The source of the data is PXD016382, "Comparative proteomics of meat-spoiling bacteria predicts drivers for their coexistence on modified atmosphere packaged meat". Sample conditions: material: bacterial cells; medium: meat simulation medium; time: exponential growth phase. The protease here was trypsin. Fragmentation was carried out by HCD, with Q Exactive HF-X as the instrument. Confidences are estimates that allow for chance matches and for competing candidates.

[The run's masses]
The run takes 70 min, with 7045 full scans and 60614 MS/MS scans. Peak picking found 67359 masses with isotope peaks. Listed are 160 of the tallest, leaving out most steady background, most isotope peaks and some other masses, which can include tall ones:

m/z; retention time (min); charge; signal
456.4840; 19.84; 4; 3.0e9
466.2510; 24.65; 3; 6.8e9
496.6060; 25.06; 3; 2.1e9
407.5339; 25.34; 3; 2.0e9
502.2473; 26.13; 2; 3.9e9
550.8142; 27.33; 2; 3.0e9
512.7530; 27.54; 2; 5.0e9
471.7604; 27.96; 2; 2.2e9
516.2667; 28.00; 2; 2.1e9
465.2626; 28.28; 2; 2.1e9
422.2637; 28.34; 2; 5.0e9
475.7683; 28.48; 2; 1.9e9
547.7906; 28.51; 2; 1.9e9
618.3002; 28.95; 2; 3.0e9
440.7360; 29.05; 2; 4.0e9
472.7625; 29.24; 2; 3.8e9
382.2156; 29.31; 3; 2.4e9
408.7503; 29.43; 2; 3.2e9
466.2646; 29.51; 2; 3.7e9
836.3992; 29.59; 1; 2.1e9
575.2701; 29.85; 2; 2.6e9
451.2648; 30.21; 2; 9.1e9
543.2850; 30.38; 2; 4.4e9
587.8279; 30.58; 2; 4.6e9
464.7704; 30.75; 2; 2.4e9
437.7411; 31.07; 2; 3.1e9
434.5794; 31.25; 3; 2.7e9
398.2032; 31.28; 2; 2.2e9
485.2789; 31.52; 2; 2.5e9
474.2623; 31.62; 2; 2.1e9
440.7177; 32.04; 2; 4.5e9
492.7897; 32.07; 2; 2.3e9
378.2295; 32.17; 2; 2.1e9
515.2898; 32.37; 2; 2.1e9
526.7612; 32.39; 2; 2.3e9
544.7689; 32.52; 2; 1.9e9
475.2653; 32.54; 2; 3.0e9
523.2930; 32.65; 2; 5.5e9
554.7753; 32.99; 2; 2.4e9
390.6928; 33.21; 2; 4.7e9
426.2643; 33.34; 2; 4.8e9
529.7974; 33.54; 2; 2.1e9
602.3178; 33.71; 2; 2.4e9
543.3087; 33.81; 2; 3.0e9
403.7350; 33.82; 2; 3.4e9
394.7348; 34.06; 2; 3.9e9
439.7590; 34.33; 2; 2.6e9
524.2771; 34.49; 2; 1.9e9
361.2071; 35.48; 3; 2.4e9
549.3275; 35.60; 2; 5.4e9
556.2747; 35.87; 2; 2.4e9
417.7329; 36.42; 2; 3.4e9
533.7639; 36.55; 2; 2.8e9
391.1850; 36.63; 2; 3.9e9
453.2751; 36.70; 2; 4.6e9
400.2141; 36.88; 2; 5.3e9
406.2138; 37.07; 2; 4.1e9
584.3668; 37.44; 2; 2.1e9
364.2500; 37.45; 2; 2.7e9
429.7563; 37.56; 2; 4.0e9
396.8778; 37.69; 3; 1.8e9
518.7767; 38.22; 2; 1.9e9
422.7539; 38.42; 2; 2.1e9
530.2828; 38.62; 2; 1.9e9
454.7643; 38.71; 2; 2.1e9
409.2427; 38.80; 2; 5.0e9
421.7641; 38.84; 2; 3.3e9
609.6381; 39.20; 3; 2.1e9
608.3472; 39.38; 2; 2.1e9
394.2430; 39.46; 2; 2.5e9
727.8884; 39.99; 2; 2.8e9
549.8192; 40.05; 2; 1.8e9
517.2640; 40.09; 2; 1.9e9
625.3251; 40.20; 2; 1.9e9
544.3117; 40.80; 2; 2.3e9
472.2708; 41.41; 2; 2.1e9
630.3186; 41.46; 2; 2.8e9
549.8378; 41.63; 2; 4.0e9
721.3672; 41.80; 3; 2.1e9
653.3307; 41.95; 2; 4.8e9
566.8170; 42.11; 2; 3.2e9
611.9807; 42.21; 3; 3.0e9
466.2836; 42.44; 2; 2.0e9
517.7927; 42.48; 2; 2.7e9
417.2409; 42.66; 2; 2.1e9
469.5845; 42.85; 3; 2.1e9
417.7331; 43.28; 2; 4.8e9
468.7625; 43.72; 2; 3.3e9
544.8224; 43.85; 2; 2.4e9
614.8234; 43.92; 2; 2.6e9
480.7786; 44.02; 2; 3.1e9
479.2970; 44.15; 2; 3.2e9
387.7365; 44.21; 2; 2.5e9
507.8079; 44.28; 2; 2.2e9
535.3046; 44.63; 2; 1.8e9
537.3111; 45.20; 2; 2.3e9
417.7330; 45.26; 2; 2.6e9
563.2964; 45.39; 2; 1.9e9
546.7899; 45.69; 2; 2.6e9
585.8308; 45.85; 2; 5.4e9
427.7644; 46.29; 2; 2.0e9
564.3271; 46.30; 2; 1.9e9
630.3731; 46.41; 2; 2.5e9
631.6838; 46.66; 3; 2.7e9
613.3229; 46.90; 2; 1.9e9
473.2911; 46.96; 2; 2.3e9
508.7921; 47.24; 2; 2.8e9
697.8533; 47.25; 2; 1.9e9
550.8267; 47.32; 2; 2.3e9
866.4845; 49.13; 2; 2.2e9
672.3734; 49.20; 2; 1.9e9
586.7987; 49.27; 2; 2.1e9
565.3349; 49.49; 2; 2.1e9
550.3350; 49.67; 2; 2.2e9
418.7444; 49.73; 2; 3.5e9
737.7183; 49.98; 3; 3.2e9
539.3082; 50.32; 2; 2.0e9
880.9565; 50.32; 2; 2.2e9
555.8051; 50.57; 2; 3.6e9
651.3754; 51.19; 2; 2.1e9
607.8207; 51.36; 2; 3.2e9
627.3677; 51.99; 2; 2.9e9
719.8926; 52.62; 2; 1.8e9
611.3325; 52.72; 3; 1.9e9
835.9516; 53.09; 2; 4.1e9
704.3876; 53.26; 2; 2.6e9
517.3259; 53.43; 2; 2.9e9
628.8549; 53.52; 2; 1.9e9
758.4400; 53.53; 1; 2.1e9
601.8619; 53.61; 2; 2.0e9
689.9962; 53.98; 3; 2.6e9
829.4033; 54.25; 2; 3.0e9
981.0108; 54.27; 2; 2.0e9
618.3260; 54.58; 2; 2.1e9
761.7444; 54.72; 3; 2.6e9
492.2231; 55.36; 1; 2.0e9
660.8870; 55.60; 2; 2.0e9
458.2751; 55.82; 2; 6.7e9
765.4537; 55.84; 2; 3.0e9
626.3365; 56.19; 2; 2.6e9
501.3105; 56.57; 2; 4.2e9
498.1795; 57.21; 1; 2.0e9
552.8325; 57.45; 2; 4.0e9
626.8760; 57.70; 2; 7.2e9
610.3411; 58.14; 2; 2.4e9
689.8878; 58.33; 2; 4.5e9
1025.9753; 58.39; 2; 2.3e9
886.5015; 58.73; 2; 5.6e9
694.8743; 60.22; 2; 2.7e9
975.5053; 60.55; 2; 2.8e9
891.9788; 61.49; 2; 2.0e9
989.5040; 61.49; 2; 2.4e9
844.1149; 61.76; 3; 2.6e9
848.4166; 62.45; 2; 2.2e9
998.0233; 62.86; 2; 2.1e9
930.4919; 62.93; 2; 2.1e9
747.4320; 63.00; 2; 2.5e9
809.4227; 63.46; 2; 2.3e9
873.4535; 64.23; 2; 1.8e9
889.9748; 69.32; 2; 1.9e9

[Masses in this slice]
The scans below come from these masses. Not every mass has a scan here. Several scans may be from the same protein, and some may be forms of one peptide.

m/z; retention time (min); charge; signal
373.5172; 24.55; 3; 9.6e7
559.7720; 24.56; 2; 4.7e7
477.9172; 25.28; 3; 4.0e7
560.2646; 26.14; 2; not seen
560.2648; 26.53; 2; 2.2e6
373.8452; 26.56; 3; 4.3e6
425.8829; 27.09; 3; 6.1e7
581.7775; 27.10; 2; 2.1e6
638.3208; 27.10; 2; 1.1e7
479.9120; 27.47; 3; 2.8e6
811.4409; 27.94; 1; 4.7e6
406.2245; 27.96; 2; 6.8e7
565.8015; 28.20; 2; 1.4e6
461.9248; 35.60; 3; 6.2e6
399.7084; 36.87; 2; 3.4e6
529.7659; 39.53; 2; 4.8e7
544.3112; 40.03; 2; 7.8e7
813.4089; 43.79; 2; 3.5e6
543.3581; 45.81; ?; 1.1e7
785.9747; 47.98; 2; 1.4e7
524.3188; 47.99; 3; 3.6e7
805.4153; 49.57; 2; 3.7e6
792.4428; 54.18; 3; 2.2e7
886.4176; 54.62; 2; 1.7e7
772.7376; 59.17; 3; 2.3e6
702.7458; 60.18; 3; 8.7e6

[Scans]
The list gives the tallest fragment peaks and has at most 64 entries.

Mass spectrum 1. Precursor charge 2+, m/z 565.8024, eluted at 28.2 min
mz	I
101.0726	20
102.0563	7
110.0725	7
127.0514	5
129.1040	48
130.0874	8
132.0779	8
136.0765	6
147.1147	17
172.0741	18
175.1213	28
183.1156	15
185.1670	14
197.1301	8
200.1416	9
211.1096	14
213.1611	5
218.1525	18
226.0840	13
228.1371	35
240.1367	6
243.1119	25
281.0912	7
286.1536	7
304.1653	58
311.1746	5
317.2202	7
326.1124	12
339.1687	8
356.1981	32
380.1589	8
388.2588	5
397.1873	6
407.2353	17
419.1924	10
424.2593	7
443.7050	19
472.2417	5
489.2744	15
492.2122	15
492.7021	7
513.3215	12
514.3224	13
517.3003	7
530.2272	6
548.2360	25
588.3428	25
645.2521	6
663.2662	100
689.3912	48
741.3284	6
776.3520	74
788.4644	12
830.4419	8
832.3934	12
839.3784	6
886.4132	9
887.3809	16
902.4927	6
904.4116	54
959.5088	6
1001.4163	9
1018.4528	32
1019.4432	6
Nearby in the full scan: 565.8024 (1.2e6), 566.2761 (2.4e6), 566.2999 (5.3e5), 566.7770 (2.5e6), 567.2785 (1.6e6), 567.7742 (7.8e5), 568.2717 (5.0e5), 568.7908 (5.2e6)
Peptide call: GNGNVTAEAVAK
Estimated confidence: high
Alternatives: none close
Peak identities:
102.0563  immonium E
129.1040  y(1)-H2O
130.0874  y(1)-NH3
147.1147  y(1)
172.0741  b(2)
200.1416  y(2)-H2O
218.1525  y(2)
317.2202  y(3)
326.1124  b(4)-NH3
388.2588  y(4)
517.3003  y(5)
588.3428  y(6)
689.3912  y(7)
788.4644  y(8)
902.4927  y(9)
959.5088  y(10)

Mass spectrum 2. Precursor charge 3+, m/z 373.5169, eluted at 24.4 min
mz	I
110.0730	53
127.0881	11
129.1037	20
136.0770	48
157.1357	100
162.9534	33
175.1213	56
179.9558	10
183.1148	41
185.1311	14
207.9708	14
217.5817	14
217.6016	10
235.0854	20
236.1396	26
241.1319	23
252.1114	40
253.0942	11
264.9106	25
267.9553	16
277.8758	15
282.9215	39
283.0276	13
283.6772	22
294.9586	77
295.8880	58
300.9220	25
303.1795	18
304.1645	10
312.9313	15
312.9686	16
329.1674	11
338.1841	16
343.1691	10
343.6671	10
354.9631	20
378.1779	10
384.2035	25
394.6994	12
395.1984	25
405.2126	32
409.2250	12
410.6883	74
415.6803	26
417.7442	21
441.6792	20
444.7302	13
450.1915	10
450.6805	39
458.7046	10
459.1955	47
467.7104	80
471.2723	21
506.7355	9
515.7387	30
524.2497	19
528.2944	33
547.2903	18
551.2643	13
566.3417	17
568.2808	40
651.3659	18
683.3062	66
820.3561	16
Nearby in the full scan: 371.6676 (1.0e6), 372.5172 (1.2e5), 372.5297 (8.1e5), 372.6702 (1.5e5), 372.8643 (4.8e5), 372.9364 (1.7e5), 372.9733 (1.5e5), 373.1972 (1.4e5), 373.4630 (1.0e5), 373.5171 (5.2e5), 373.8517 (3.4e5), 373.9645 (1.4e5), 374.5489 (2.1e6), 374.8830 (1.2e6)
Peptide call: ALNHDYTER
Estimated confidence: high
Alternatives: none close
Peak identities:
110.0730  immonium H
136.0770  immonium Y
157.1357  a(2)
175.1213  y(1)
185.1311  b(2)
252.1114  NH internal
253.0942  HD internal
304.1645  y(2)
405.2126  y(3)
410.6883  y(6) 2+
458.7046  y(7)-H2O 2+
459.1955  y(7)-NH3 2+
467.7104  y(7) 2+
515.7387  y(8)-NH3 2+
524.2497  y(8) 2+
551.2643  b(5)
568.2808  y(4)
683.3062  y(5)

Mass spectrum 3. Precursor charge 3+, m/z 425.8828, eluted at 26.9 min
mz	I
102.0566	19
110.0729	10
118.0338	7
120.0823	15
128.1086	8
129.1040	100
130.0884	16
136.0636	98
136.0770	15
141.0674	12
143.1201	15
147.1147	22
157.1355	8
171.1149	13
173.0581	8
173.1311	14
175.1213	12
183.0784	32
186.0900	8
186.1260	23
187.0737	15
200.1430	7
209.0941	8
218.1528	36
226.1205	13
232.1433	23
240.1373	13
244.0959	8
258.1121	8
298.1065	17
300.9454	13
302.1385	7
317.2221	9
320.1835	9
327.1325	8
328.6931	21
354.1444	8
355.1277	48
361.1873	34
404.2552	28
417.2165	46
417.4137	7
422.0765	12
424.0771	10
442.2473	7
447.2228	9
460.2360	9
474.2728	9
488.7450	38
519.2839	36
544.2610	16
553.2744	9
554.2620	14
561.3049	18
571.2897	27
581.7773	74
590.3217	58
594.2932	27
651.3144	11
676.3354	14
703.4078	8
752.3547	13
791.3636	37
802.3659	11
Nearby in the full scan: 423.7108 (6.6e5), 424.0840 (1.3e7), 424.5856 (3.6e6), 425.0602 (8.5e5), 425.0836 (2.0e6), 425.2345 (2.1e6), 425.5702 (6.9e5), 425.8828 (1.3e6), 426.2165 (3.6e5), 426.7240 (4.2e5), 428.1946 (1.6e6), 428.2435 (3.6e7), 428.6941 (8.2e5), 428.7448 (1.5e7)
Peptide call: LGEGKDDSIEGR
Estimated confidence: high
Alternatives: none close
Peak identities:
102.0566  immonium E
143.1201  a(2)
171.1149  b(2)
175.1213  y(1)
232.1433  y(2)
244.0959  GEG internal
361.1873  y(3)
460.2360  y(8) 2+
474.2728  y(4)
488.7450  y(9) 2+
544.2610  y(10)-H2O 2+
561.3049  y(5)
581.7773  y(11) 2+
676.3354  y(6)
791.3636  y(7)
802.3659  b(8)

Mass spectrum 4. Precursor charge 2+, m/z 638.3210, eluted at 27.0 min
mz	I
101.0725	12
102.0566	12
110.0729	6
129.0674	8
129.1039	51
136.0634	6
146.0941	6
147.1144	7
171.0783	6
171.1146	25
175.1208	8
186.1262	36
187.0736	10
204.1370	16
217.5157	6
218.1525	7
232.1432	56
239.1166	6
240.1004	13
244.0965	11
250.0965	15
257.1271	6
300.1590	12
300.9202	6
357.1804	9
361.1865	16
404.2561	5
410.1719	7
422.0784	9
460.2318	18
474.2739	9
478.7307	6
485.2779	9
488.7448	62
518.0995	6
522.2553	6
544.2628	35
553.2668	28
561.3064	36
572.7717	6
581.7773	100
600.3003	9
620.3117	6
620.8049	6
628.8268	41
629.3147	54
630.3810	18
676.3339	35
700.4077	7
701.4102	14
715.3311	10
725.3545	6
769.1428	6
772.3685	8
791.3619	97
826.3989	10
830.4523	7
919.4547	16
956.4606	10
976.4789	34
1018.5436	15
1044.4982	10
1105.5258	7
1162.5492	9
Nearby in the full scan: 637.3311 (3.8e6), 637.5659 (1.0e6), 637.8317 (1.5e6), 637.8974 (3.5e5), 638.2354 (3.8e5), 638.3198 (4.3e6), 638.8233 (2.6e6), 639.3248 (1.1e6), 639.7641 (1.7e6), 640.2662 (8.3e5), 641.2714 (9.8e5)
The same neutral mass as scan 3, in a different charge state and at about the same time. The peaks in common include scan 3's y(3), y(4), y(5), y(6), y(7), y(8) 2+, y(9) 2+ and y(11) 2+.
Peptide call: LGEGKDDSIEGR
Estimated confidence: high
Alternatives: none close
Peak identities:
102.0566  immonium E
171.1146  b(2)
175.1208  y(1)
186.1262  GK internal
187.0736  GE internal
232.1432  y(2)
244.0965  GEG internal
300.1590  b(3)
357.1804  b(4)
361.1865  y(3)
460.2318  y(8) 2+
474.2739  y(4)
485.2779  b(5)
488.7448  y(9) 2+
544.2628  y(10)-H2O 2+
553.2668  y(10) 2+
561.3064  y(5)
572.7717  y(11)-H2O 2+
581.7773  y(11) 2+
600.3003  b(6)
629.3147  precursor-H2O 2+
676.3339  y(6)
715.3311  b(7)
791.3619  y(7)
919.4547  y(8)
976.4789  y(9)
1044.4982  b(10)
1105.5258  y(10)
1162.5492  y(11)

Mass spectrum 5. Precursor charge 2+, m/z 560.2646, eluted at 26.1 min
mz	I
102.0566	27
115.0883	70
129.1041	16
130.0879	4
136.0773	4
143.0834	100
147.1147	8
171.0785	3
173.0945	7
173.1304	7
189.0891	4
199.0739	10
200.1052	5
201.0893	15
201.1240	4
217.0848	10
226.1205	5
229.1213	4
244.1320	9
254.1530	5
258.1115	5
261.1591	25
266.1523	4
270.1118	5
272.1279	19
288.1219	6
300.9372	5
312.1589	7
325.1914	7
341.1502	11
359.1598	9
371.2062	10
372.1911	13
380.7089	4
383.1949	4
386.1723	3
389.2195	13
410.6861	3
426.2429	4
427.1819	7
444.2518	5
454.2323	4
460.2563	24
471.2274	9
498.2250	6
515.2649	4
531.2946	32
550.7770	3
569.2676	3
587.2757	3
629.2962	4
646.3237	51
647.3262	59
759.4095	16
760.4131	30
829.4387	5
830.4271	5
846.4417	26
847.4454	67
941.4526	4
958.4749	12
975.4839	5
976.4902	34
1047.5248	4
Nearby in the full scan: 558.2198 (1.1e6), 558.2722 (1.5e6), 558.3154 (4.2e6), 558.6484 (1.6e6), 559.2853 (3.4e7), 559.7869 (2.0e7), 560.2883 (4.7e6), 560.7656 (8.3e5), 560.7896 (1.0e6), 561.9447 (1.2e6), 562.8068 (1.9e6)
Peptide call: ALN(deam)HDYTER
Estimated confidence: very low
Alternatives: none close
Peak identities:
102.0566  immonium E
136.0773  immonium Y
410.6861  y(6) 2+

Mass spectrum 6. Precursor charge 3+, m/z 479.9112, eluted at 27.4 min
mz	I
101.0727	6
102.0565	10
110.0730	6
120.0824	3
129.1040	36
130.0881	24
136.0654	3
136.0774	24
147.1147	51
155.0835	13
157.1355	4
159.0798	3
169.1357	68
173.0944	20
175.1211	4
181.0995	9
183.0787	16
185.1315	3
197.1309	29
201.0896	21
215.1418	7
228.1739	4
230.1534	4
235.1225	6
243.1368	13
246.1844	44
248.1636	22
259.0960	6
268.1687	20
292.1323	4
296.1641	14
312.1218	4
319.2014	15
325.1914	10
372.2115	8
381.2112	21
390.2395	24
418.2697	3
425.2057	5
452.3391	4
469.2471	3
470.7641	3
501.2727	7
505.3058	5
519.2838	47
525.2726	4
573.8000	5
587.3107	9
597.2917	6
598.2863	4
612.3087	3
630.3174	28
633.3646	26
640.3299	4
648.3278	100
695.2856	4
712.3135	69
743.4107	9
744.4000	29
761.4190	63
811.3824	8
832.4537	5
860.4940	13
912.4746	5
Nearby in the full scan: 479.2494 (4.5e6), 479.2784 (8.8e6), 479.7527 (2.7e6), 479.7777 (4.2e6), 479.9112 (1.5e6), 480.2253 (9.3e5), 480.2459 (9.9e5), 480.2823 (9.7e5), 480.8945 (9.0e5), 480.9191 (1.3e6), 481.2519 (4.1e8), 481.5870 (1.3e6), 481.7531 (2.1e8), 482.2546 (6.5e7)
Peptide call: YQPHNVAAHSWK
Estimated confidence: fairly high
Alternatives: none close
Peak identities:
101.0727  immonium Q
110.0730  immonium H
129.1040  y(1)-H2O
130.0881  y(1)-NH3
136.0774  immonium Y
147.1147  y(1)
292.1323  b(2)
525.2726  y(9) 2+
573.8000  y(10) 2+
912.4746  y(8)

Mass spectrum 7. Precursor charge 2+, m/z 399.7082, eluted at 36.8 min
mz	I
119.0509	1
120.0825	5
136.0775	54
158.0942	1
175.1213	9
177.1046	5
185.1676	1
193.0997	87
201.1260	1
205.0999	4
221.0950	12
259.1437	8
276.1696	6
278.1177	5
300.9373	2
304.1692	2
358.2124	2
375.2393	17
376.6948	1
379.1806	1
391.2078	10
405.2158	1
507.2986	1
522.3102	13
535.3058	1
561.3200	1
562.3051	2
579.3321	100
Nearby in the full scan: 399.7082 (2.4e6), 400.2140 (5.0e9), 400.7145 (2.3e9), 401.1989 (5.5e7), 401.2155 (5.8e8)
Peptide call: no confident match

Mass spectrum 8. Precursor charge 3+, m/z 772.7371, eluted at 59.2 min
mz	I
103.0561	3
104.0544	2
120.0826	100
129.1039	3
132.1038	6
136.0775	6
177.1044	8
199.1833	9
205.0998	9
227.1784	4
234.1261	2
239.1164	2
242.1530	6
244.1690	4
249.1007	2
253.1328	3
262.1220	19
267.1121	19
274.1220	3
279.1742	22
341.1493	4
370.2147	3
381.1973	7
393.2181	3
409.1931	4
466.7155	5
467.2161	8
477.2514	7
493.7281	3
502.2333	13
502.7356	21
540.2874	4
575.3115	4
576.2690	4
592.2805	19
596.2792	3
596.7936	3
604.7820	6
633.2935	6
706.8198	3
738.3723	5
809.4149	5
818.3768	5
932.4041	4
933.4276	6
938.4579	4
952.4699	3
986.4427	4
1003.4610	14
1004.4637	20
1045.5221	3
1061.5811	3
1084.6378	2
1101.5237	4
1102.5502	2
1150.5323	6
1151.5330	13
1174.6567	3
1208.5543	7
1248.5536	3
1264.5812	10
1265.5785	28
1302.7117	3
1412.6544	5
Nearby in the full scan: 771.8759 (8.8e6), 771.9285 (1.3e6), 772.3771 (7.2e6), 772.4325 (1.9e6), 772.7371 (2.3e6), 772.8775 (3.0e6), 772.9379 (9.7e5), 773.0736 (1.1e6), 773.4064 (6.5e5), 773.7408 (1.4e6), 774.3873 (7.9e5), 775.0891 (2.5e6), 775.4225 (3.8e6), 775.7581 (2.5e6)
Peptide call: ILSISDKVDLMYEAYGELEK
Estimated confidence: fairly high
Alternatives: none close
Peak identities:
104.0544  immonium M
129.1039  y(1)-H2O
136.0775  immonium Y
199.1833  a(2)
227.1784  b(2)
575.3115  y(5)
738.3723  y(6)
809.4149  y(7)
938.4579  y(8)
1045.5221  y(18) 2+
1084.6378  b(10)
1101.5237  y(9)
Probably mixed in: HEPIDPENAFGGFI, charge 2, m/z 771.88; its peaks: y(1) 132.1038, b(2) 267.1121, y(2) 279.1742, y(4) 393.2181, b(4) 477.2514, y(5) 540.2874, b(5) 592.2805, b(7) 818.3768, b(9) 1003.4610, b(10) 1150.5323, b(12) 1264.5812

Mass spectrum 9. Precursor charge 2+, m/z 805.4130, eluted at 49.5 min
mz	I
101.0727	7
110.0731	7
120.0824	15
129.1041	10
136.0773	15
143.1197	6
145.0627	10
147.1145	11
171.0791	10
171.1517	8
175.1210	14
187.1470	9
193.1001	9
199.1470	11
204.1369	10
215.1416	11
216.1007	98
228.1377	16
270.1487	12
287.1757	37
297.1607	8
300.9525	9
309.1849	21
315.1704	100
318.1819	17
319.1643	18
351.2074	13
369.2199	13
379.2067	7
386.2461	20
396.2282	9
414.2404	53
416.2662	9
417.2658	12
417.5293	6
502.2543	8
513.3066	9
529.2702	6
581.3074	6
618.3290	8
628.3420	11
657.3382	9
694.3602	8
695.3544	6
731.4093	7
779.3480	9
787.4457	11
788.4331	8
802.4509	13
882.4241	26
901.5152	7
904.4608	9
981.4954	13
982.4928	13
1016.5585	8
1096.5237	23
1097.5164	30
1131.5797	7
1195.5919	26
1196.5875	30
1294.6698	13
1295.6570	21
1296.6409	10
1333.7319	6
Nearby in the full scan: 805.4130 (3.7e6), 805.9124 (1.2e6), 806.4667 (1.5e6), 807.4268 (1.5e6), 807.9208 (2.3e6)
Peptide call: SGAVVVDVGMNYVNGK as its M+1 isotope
Estimated confidence: high
Alternatives: none close
Peak identities:
129.1041  y(1)-H2O
136.0773  immonium Y
145.0627  b(2)
147.1145  y(1)
171.1517  VV-CO internal
199.1470  VV internal
204.1369  y(2)
216.1007  b(3)
228.1377  GAV internal
287.1757  a(4)
297.1607  b(4)-H2O
315.1704  b(4)
318.1819  y(3)
386.2461  a(5)
396.2282  b(5)-H2O
414.2404  b(5)
513.3066  b(6)
628.3420  b(7)
694.3602  y(6)
882.4241  y(8)
981.4954  y(9)
982.4928  y(9) isotope
1096.5237  y(10)
1195.5919  y(11)
1196.5875  y(11) isotope
1294.6698  y(12)

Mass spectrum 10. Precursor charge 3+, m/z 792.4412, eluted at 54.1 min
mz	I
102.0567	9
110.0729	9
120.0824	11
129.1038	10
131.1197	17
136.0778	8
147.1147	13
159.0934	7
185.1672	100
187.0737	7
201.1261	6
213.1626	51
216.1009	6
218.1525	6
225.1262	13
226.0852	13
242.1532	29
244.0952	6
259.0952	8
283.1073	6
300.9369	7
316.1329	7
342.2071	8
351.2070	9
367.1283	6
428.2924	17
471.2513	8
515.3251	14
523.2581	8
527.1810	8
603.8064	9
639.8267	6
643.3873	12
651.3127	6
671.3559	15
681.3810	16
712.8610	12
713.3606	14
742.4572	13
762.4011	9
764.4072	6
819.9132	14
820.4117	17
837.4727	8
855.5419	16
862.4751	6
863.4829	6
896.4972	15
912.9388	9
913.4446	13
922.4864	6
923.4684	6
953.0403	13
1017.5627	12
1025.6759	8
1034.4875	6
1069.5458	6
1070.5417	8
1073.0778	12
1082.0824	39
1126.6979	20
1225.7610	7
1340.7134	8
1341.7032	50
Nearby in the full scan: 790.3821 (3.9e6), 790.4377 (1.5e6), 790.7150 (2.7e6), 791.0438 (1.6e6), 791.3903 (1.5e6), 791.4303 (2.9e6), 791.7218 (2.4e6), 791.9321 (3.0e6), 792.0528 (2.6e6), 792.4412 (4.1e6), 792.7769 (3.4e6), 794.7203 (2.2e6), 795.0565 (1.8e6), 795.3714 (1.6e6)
Peptide call: LVEELNADEHVTGILVQSPLAK
Estimated confidence: high
Alternatives: none close
Peak identities:
102.0567  immonium E
110.0729  immonium H
129.1038  y(1)-H2O
147.1147  y(1)
185.1672  a(2)
187.0737  AD internal
201.1261  y(2)-NH3
213.1626  b(2)
216.1009  QS internal
218.1525  y(2)
259.0952  EE internal
342.2071  b(3)
428.2924  y(4)
471.2513  b(4)
515.3251  y(5)
643.3873  y(6)
742.4572  y(7)
855.5419  y(8)
896.4972  y(17) 2+
922.4864  b(17)-NH3 2+
953.0403  y(18) 2+
1017.5627  y(19) 2+
1073.0778  y(20)-H2O 2+
1082.0824  y(20) 2+
1126.6979  y(11)
1225.7610  y(12)

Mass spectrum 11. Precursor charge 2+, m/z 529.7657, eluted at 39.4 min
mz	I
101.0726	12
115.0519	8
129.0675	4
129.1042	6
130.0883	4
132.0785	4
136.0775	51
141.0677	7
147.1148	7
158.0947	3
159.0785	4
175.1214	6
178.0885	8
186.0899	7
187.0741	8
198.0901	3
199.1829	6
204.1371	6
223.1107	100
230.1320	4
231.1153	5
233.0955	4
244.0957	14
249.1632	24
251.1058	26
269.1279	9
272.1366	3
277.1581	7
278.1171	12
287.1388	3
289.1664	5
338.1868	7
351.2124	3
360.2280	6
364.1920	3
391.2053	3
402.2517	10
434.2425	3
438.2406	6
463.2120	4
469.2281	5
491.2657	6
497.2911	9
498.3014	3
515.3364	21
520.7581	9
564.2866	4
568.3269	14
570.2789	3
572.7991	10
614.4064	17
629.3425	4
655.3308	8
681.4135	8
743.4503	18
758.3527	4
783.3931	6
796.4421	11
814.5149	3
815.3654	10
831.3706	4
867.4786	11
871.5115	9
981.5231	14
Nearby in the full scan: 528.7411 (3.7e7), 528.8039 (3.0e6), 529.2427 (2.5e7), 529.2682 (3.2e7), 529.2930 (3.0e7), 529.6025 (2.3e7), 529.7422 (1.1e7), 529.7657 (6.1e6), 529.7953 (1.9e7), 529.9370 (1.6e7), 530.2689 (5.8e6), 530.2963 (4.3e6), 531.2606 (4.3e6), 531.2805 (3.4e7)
Peptide call: QFQSVYMR
Estimated confidence: fairly high
Alternatives: none close
Peak identities:
101.0726  a(1)
136.0775  immonium Y
158.0947  y(1)-NH3
175.1214  y(1)
469.2281  y(3)
520.7581  precursor-H2O 2+
655.3308  y(5)
783.3931  y(6)

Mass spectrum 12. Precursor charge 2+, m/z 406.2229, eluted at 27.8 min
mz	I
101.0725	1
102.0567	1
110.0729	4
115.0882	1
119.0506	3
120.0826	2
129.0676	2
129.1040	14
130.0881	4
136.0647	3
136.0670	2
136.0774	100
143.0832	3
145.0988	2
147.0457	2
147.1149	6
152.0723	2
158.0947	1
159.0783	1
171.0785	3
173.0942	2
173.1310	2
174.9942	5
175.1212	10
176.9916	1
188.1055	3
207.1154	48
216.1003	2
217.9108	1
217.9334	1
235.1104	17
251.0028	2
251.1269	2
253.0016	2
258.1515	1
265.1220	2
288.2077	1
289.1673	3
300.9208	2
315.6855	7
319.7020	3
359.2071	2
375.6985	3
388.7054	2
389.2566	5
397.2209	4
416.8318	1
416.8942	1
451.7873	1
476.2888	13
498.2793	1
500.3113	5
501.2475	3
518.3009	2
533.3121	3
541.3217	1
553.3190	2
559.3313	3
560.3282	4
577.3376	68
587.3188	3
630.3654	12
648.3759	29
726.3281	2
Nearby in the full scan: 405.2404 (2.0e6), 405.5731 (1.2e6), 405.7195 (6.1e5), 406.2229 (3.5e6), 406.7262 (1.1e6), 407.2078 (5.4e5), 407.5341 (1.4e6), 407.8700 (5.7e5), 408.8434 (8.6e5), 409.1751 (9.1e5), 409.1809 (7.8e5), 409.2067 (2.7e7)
Peptide call: YATSTLR
Estimated confidence: high
Alternatives: none close
Peak identities:
136.0774  immonium Y
145.0988  AT-CO internal
158.0947  y(1)-NH3
173.0942  AT internal
175.1212  y(1)
207.1154  a(2)
235.1104  b(2)
288.2077  y(2)
315.6855  y(6)-H2O 2+
389.2566  y(3)
397.2209  precursor-H2O 2+
476.2888  y(4)
559.3313  y(5)-H2O
577.3376  y(5)
630.3654  y(6)-H2O
648.3759  y(6)

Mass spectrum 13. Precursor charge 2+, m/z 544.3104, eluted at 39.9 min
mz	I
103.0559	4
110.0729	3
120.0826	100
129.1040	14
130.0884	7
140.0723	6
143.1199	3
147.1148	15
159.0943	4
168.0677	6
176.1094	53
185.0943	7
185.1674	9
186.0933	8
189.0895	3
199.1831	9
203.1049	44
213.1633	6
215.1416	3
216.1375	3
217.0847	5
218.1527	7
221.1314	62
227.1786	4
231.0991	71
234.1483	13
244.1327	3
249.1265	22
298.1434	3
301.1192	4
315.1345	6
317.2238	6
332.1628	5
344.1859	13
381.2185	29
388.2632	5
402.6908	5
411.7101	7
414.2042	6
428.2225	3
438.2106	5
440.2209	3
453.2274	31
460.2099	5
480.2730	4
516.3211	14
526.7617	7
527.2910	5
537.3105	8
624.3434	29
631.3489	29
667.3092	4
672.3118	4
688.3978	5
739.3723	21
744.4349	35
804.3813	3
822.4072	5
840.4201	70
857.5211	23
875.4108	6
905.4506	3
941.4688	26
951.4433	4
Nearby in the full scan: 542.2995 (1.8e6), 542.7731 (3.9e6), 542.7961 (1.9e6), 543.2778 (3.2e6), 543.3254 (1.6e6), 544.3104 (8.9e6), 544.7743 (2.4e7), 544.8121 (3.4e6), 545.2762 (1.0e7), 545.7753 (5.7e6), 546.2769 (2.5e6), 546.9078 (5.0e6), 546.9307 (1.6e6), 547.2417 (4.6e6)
Peptide call: TEILDGAAVAK
Estimated confidence: high
Alternatives: none close
Peak identities:
129.1040  y(1)-H2O
130.0884  y(1)-NH3
147.1148  y(1)
203.1049  a(2)
218.1527  y(2)
231.0991  b(2)
315.1345  DGAA internal
317.2238  y(3)
344.1859  b(3)
388.2632  y(4)
516.3211  y(6)
631.3489  y(7)
744.4349  y(8)
857.5211  y(9)
Probably mixed in: FTTDSGVFSK, charge 2, m/z 544.77; its peaks: y(2) 234.1483, b(2) 249.1265, y(3) 381.2185, y(5) 537.3105, y(6) 624.3434, y(7) 739.3723, y(8) 840.4201, y(9) 941.4688

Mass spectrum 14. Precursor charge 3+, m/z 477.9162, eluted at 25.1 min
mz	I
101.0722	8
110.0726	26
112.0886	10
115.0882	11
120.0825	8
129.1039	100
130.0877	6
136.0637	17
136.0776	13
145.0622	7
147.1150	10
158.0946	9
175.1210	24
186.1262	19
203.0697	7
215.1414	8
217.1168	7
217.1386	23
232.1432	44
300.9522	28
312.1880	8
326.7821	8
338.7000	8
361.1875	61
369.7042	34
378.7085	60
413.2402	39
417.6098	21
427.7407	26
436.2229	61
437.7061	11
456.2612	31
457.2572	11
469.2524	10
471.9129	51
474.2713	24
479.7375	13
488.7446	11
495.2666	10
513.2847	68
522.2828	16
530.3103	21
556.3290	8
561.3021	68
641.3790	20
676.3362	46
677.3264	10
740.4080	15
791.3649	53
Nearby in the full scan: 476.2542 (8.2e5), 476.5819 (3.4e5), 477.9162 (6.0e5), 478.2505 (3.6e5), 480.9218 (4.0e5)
Compared with scan 4, the neutral mass is about 156.10 Da heavier. Shared peaks include scan 4's y(1), y(2), y(3), y(4), y(5), y(6), y(7) and y(9) 2+. Shifted by that mass: that scan's b(3) to 456.2612 (b(4) here), b(4) to 513.2847 (b(5) here), b(5) to 641.3790 (b(6) here).
Peptide call: RLGEGKDDSIEGR
Estimated confidence: high
Alternatives: none close
Peak identities:
112.0886  immonium R-NH3
158.0946  y(1)-NH3
175.1210  y(1)
186.1262  GK internal
203.0697  DS internal
232.1432  y(2)
312.1880  b(6)-H2O 2+
361.1875  y(3)
369.7042  b(7)-H2O 2+
378.7085  b(7) 2+
436.2229  b(8) 2+
456.2612  b(4)
471.9129  precursor-H2O 3+
474.2713  y(4)
479.7375  b(9) 2+
488.7446  y(9) 2+
513.2847  b(5)
561.3021  y(5)
641.3790  b(6)
676.3362  y(6)
791.3649  y(7)

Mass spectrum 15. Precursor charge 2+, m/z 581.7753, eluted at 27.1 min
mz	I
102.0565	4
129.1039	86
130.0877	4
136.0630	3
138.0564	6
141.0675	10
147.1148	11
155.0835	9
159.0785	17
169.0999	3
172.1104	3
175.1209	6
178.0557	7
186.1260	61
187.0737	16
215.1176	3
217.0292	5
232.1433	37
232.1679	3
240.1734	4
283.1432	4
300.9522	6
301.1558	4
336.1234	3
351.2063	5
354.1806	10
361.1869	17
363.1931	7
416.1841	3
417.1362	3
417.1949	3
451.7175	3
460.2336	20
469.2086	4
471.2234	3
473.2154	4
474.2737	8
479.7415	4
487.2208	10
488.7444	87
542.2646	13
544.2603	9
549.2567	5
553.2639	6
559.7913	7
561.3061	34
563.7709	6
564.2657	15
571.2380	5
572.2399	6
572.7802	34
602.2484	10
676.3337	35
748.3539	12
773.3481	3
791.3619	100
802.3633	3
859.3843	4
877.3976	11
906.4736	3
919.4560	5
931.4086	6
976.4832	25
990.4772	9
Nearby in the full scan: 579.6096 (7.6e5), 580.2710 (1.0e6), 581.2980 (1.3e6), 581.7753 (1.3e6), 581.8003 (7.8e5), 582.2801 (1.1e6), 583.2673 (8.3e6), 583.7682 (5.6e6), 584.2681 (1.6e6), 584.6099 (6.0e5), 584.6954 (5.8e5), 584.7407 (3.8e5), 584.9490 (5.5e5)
Compared with scan 3, this peptide measures about 113.09 Da lighter. The two peak together, so the shorter may have broken off the longer in the ion source. The peaks in common include that scan's y(2), y(3), y(4), y(5), y(6), y(7), y(8) 2+ and y(9) 2+.
Peptide call: GEGKDDSIEGR
Estimated confidence: high
Alternatives: none close
Peak identities:
102.0565  immonium E
159.0785  a(2)
175.1209  y(1)
186.1260  GK internal
187.0737  b(2)
215.1176  y(2)-NH3
232.1433  y(2)
301.1558  GKD internal
354.1806  b(4)-H2O
361.1869  y(3)
416.1841  GKDD internal
451.7175  y(8)-NH3 2+
460.2336  y(8) 2+
469.2086  b(5)-H2O
474.2737  y(4)
479.7415  y(9)-H2O 2+
487.2208  b(5)
488.7444  y(9) 2+
544.2603  y(10)-H2O 2+
553.2639  y(10) 2+
561.3061  y(5)
602.2484  b(6)
676.3337  y(6)
773.3481  y(7)-H2O
791.3619  y(7)
802.3633  b(8)
919.4560  y(8)
931.4086  b(9)
976.4832  y(9)

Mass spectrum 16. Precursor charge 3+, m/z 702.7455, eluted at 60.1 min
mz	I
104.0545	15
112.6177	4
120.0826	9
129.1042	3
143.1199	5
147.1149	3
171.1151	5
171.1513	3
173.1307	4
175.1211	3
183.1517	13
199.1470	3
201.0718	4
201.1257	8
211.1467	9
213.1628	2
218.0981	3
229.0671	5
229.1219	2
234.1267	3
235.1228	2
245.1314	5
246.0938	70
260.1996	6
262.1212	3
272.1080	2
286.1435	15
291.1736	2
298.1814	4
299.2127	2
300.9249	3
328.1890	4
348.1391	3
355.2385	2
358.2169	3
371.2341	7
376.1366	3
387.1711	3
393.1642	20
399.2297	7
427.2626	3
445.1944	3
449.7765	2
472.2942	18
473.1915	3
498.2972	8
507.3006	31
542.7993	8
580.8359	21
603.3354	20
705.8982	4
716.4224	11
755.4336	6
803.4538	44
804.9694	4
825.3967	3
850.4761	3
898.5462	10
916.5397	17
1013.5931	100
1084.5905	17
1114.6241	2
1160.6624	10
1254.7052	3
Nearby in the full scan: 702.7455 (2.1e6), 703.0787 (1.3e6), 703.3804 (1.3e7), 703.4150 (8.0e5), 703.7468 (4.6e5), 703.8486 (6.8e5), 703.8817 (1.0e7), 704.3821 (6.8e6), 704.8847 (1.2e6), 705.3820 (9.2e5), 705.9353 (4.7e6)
Peptide call: VADIVVVGVGIPHFISGADLK
Estimated confidence: high
Alternatives: none close
Peak identities:
120.0826  immonium F
129.1042  y(1)-H2O
143.1199  a(2)
147.1149  y(1)
171.1151  b(2)
260.1996  y(2)
286.1435  b(3)
371.2341  a(4)
399.2297  b(4)
498.2972  b(5)
542.7993  y(10) 2+
705.8982  y(14) 2+
755.4336  y(15) 2+
804.9694  y(16) 2+
850.4761  y(8)
1084.5905  y(10)
1254.7052  y(12)
Probably mixed in: MNFPISIMPTVR, charge 2, m/z 703.38; its peaks: y(1) 175.1211, b(2) 246.0938, b(3) 393.1642, y(4) 472.2942, y(5) 603.3354, y(6) 716.4224, y(7) 803.4538, y(8) 916.5397, y(9) 1013.5931, y(10) 1160.6624

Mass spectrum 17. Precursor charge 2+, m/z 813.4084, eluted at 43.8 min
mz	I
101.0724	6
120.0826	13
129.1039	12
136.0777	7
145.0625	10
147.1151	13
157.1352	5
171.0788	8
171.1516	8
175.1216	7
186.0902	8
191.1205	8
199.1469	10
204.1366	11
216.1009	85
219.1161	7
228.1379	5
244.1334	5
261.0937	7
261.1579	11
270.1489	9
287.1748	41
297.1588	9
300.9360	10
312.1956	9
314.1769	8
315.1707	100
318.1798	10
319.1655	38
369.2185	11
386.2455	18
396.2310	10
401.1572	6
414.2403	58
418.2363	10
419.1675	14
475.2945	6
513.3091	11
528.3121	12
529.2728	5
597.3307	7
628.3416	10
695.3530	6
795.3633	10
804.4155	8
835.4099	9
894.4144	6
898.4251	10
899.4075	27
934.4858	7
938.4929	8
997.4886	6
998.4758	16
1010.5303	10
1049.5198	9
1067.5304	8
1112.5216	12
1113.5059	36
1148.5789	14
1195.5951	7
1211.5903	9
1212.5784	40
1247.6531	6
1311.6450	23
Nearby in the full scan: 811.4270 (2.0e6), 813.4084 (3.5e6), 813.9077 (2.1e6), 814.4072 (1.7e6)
Peptide call: SGAVVVDVGM(ox)NYVN(deam)GK
Estimated confidence: high
Alternatives: none close
Peak identities:
129.1039  y(1)-H2O
136.0777  immonium Y
145.0625  b(2)
147.1151  y(1)
171.1516  VV-CO internal
199.1469  VV internal
204.1366  y(2)
216.1009  b(3)
228.1379  GAV internal
287.1748  a(4)
297.1588  b(4)-H2O
314.1769  VVD internal
315.1707  b(4)
319.1655  y(3)
386.2455  a(5)
396.2310  b(5)-H2O
414.2403  b(5)
418.2363  y(4)
419.1675  DVGM(ox) internal
513.3091  b(6)
628.3416  b(7)
695.3530  y(6)
835.4099  y(8)-CH4SO
899.4075  y(8)
998.4758  y(9)
1113.5059  y(10)
1148.5789  y(11)-CH4SO
1212.5784  y(11)
1247.6531  y(12)-CH4SO
1311.6450  y(12)

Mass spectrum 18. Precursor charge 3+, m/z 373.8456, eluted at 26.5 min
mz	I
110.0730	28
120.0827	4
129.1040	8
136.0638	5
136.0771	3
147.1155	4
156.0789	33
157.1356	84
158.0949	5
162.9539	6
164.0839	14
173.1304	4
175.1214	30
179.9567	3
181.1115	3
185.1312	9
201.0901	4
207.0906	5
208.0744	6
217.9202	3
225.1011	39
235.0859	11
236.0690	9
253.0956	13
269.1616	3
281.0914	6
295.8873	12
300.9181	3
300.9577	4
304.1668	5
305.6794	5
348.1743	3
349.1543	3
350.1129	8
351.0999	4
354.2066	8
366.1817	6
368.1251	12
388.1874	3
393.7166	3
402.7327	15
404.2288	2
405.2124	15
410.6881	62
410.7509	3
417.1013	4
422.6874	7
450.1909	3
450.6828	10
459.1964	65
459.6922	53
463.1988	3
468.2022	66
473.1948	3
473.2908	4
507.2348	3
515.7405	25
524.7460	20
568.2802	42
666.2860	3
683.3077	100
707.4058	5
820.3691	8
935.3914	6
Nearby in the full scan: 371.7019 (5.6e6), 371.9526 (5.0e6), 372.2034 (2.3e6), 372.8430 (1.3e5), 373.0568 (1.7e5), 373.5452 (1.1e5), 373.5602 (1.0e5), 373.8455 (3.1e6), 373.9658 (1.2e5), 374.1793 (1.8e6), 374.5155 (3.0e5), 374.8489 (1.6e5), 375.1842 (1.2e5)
Relative to scan 2, the neutral mass is about 0.99 Da heavier. Recurring here: scan 2's b(2), y(1), y(2), y(3), y(4), y(5) and y(6) 2+. Moved by the same mass, divided by the ion's charge: that scan's y(7) 2+ to 468.2022, y(8) 2+ to 524.7460.
Peptide call: ALN(deam)HDYTER
Estimated confidence: high
Alternatives: none close
Peak identities:
110.0730  immonium H
136.0771  immonium Y
157.1356  a(2)
158.0949  y(1)-NH3
175.1214  y(1)
185.1312  b(2)
225.1011  N(deam)H-CO internal
253.0956  N(deam)H internal
304.1668  y(2)
349.1543  b(6)-H2O 2+
366.1817  LN(deam)H internal
368.1251  N(deam)HD internal
388.1874  y(3)-NH3
405.2124  y(3)
410.6881  y(6) 2+
459.1964  y(7)-H2O 2+
459.6922  y(7)-NH3 2+
468.2022  y(7) 2+
515.7405  y(8)-H2O 2+
524.7460  y(8) 2+
568.2802  y(4)
666.2860  y(5)-NH3
683.3077  y(5)
820.3691  y(6)
935.3914  y(7)

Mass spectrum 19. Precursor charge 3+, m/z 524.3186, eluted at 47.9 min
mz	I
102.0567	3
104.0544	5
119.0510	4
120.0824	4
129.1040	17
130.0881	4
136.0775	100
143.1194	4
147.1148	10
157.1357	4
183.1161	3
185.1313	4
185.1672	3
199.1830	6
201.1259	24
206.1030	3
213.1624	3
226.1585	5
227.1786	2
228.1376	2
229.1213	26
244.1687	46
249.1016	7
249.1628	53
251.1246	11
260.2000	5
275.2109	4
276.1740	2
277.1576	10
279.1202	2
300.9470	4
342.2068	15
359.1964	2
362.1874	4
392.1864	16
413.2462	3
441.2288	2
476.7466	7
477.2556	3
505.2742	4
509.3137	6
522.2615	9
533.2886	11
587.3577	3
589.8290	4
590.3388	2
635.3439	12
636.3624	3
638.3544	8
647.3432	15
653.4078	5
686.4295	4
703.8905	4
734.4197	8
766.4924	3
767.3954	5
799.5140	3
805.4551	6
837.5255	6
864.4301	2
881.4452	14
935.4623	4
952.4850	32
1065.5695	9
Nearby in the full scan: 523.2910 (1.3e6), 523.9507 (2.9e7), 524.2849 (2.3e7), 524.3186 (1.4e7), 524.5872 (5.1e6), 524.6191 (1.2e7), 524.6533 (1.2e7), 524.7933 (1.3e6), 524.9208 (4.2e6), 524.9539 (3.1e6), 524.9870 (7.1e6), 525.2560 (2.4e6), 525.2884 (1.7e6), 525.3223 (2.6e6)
Peptide call: LNKPVTLAVIYDPK
Estimated confidence: high
Alternatives: none close
Peak identities:
129.1040  y(1)-H2O
130.0881  y(1)-NH3
136.0775  immonium Y
147.1148  y(1)
226.1585  y(2)-H2O
228.1376  b(2)
244.1687  y(2)
359.1964  y(3)
522.2615  y(4)
635.3439  y(5)
653.4078  b(6)
734.4197  y(6)
766.4924  b(7)
805.4551  y(7)
837.5255  b(8)
Probably mixed in: YLDLIANEESFKK, charge 3, m/z 523.95; its peaks: y(2) 275.2109, b(2) 277.1576, b(3) 392.1864, b(4) 505.2742, y(4) 509.3137, y(5) 638.3544, y(7) 881.4452, y(8) 952.4850, y(9) 1065.5695

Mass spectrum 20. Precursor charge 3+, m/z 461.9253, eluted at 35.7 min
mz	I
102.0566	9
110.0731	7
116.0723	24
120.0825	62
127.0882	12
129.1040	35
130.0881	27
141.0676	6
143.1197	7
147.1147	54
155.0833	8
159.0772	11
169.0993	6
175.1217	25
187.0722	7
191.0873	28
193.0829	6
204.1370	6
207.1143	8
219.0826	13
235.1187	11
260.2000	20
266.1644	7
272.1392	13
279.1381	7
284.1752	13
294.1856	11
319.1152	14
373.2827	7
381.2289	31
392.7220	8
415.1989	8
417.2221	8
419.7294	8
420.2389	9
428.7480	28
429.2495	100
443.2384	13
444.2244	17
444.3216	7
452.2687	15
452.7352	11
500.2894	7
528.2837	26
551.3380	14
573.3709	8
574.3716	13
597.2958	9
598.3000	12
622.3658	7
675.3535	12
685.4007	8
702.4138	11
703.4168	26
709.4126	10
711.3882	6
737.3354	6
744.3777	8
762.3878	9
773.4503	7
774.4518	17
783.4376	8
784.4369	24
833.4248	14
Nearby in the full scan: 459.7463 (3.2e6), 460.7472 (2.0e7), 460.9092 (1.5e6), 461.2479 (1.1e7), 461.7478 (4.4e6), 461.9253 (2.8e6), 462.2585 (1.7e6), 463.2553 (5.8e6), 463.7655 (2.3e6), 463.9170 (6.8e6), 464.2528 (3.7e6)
Peptide call: EREIFSAVAPHK
Estimated confidence: high
Alternatives: none close
Peak identities:
102.0566  a(1)
110.0731  immonium H
120.0825  immonium F
129.1040  y(1)-H2O
130.0881  y(1)-NH3
147.1147  y(1)
266.1644  y(2)-H2O
284.1752  y(2)
381.2289  y(3)
415.1989  b(3)
452.2687  y(4)
500.2894  a(4)
528.2837  b(4)
551.3380  y(5)
675.3535  b(5)
709.4126  y(7)
744.3777  b(6)-H2O
762.3878  b(6)
833.4248  b(7)
Probably mixed in: M(ox)AEEALLK, charge 2, m/z 460.75; its peaks: b(2) 219.0826, y(2) 260.2000, y(3) 373.2827, y(4) 444.3216, y(5) 573.3709, y(6) 702.4138, y(7) 773.4503

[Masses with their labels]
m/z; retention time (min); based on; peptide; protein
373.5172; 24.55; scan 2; ALNHDYTER; HD domain-containing protein (A0A9Q3SXH7)
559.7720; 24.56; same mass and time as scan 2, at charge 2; ALNHDYTER; HD domain-containing protein (A0A9Q3SXH7)
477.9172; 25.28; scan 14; RLGEGKDDSIEGR; HD domain-containing protein (A0A9Q3SXH7)
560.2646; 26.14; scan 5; ALN(deam)HDYTER (only a guess); HD domain-containing protein (A0A9Q3SXH7), if the peptide is right
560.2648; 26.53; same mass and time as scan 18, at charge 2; ALN(deam)HDYTER; HD domain-containing protein (A0A9Q3SXH7)
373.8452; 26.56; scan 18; ALN(deam)HDYTER; HD domain-containing protein (A0A9Q3SXH7)
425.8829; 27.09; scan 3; LGEGKDDSIEGR; HD domain-containing protein (A0A9Q3SXH7)
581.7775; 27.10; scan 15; GEGKDDSIEGR; HD domain-containing protein (A0A9Q3SXH7)
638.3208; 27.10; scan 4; LGEGKDDSIEGR; HD domain-containing protein (A0A9Q3SXH7)
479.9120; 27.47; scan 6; YQPHNVAAHSWK; HD domain-containing protein (A0A9Q3SXH7)
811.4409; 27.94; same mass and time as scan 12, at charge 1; YATSTLR; HD domain-containing protein (A0A9Q3SXH7)
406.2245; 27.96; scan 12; YATSTLR; HD domain-containing protein (A0A9Q3SXH7)
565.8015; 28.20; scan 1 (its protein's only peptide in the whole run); GNGNVTAEAVAK; CHAP domain-containing protein (A0A9Q3SXI4) (rests on one peptide)
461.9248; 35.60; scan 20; EREIFSAVAPHK; folD
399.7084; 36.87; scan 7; no label; -
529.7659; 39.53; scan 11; QFQSVYMR; HD domain-containing protein (A0A9Q3SXH7)
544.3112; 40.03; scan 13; TEILDGAAVAK; folD
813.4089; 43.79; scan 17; SGAVVVDVGM(ox)NYVN(deam)GK; folD
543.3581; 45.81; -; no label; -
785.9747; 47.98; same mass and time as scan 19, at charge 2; LNKPVTLAVIYDPK; folD
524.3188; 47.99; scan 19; LNKPVTLAVIYDPK; folD
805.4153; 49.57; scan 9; SGAVVVDVGMNYVNGK as its M+1 isotope; folD
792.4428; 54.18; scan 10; LVEELNADEHVTGILVQSPLAK; folD
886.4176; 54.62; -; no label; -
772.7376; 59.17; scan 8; ILSISDKVDLMYEAYGELEK; HD domain-containing protein (A0A9Q3SXH7)
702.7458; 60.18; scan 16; VADIVVVGVGIPHFISGADLK; folD

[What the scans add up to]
- Scans 2, 3, 4, 6, 8, 11, 12, 14, 15 and 18: 8 peptides of HD domain-containing protein (C122C_0969, A0A9Q3SXH7). These scans cover residues 25-36, 64-72, 83-89 and 111-151 of its 216 residues. Scan 5 may belong here too.
- Scans 9, 10, 13, 16, 17, 19 and 20: 6 peptides of Bifunctional protein FolD (folD, A0A9Q3XUZ9). These scans cover residues 2-12, 25-38, 77-98, 102-113 and 201-237 of its 280 residues.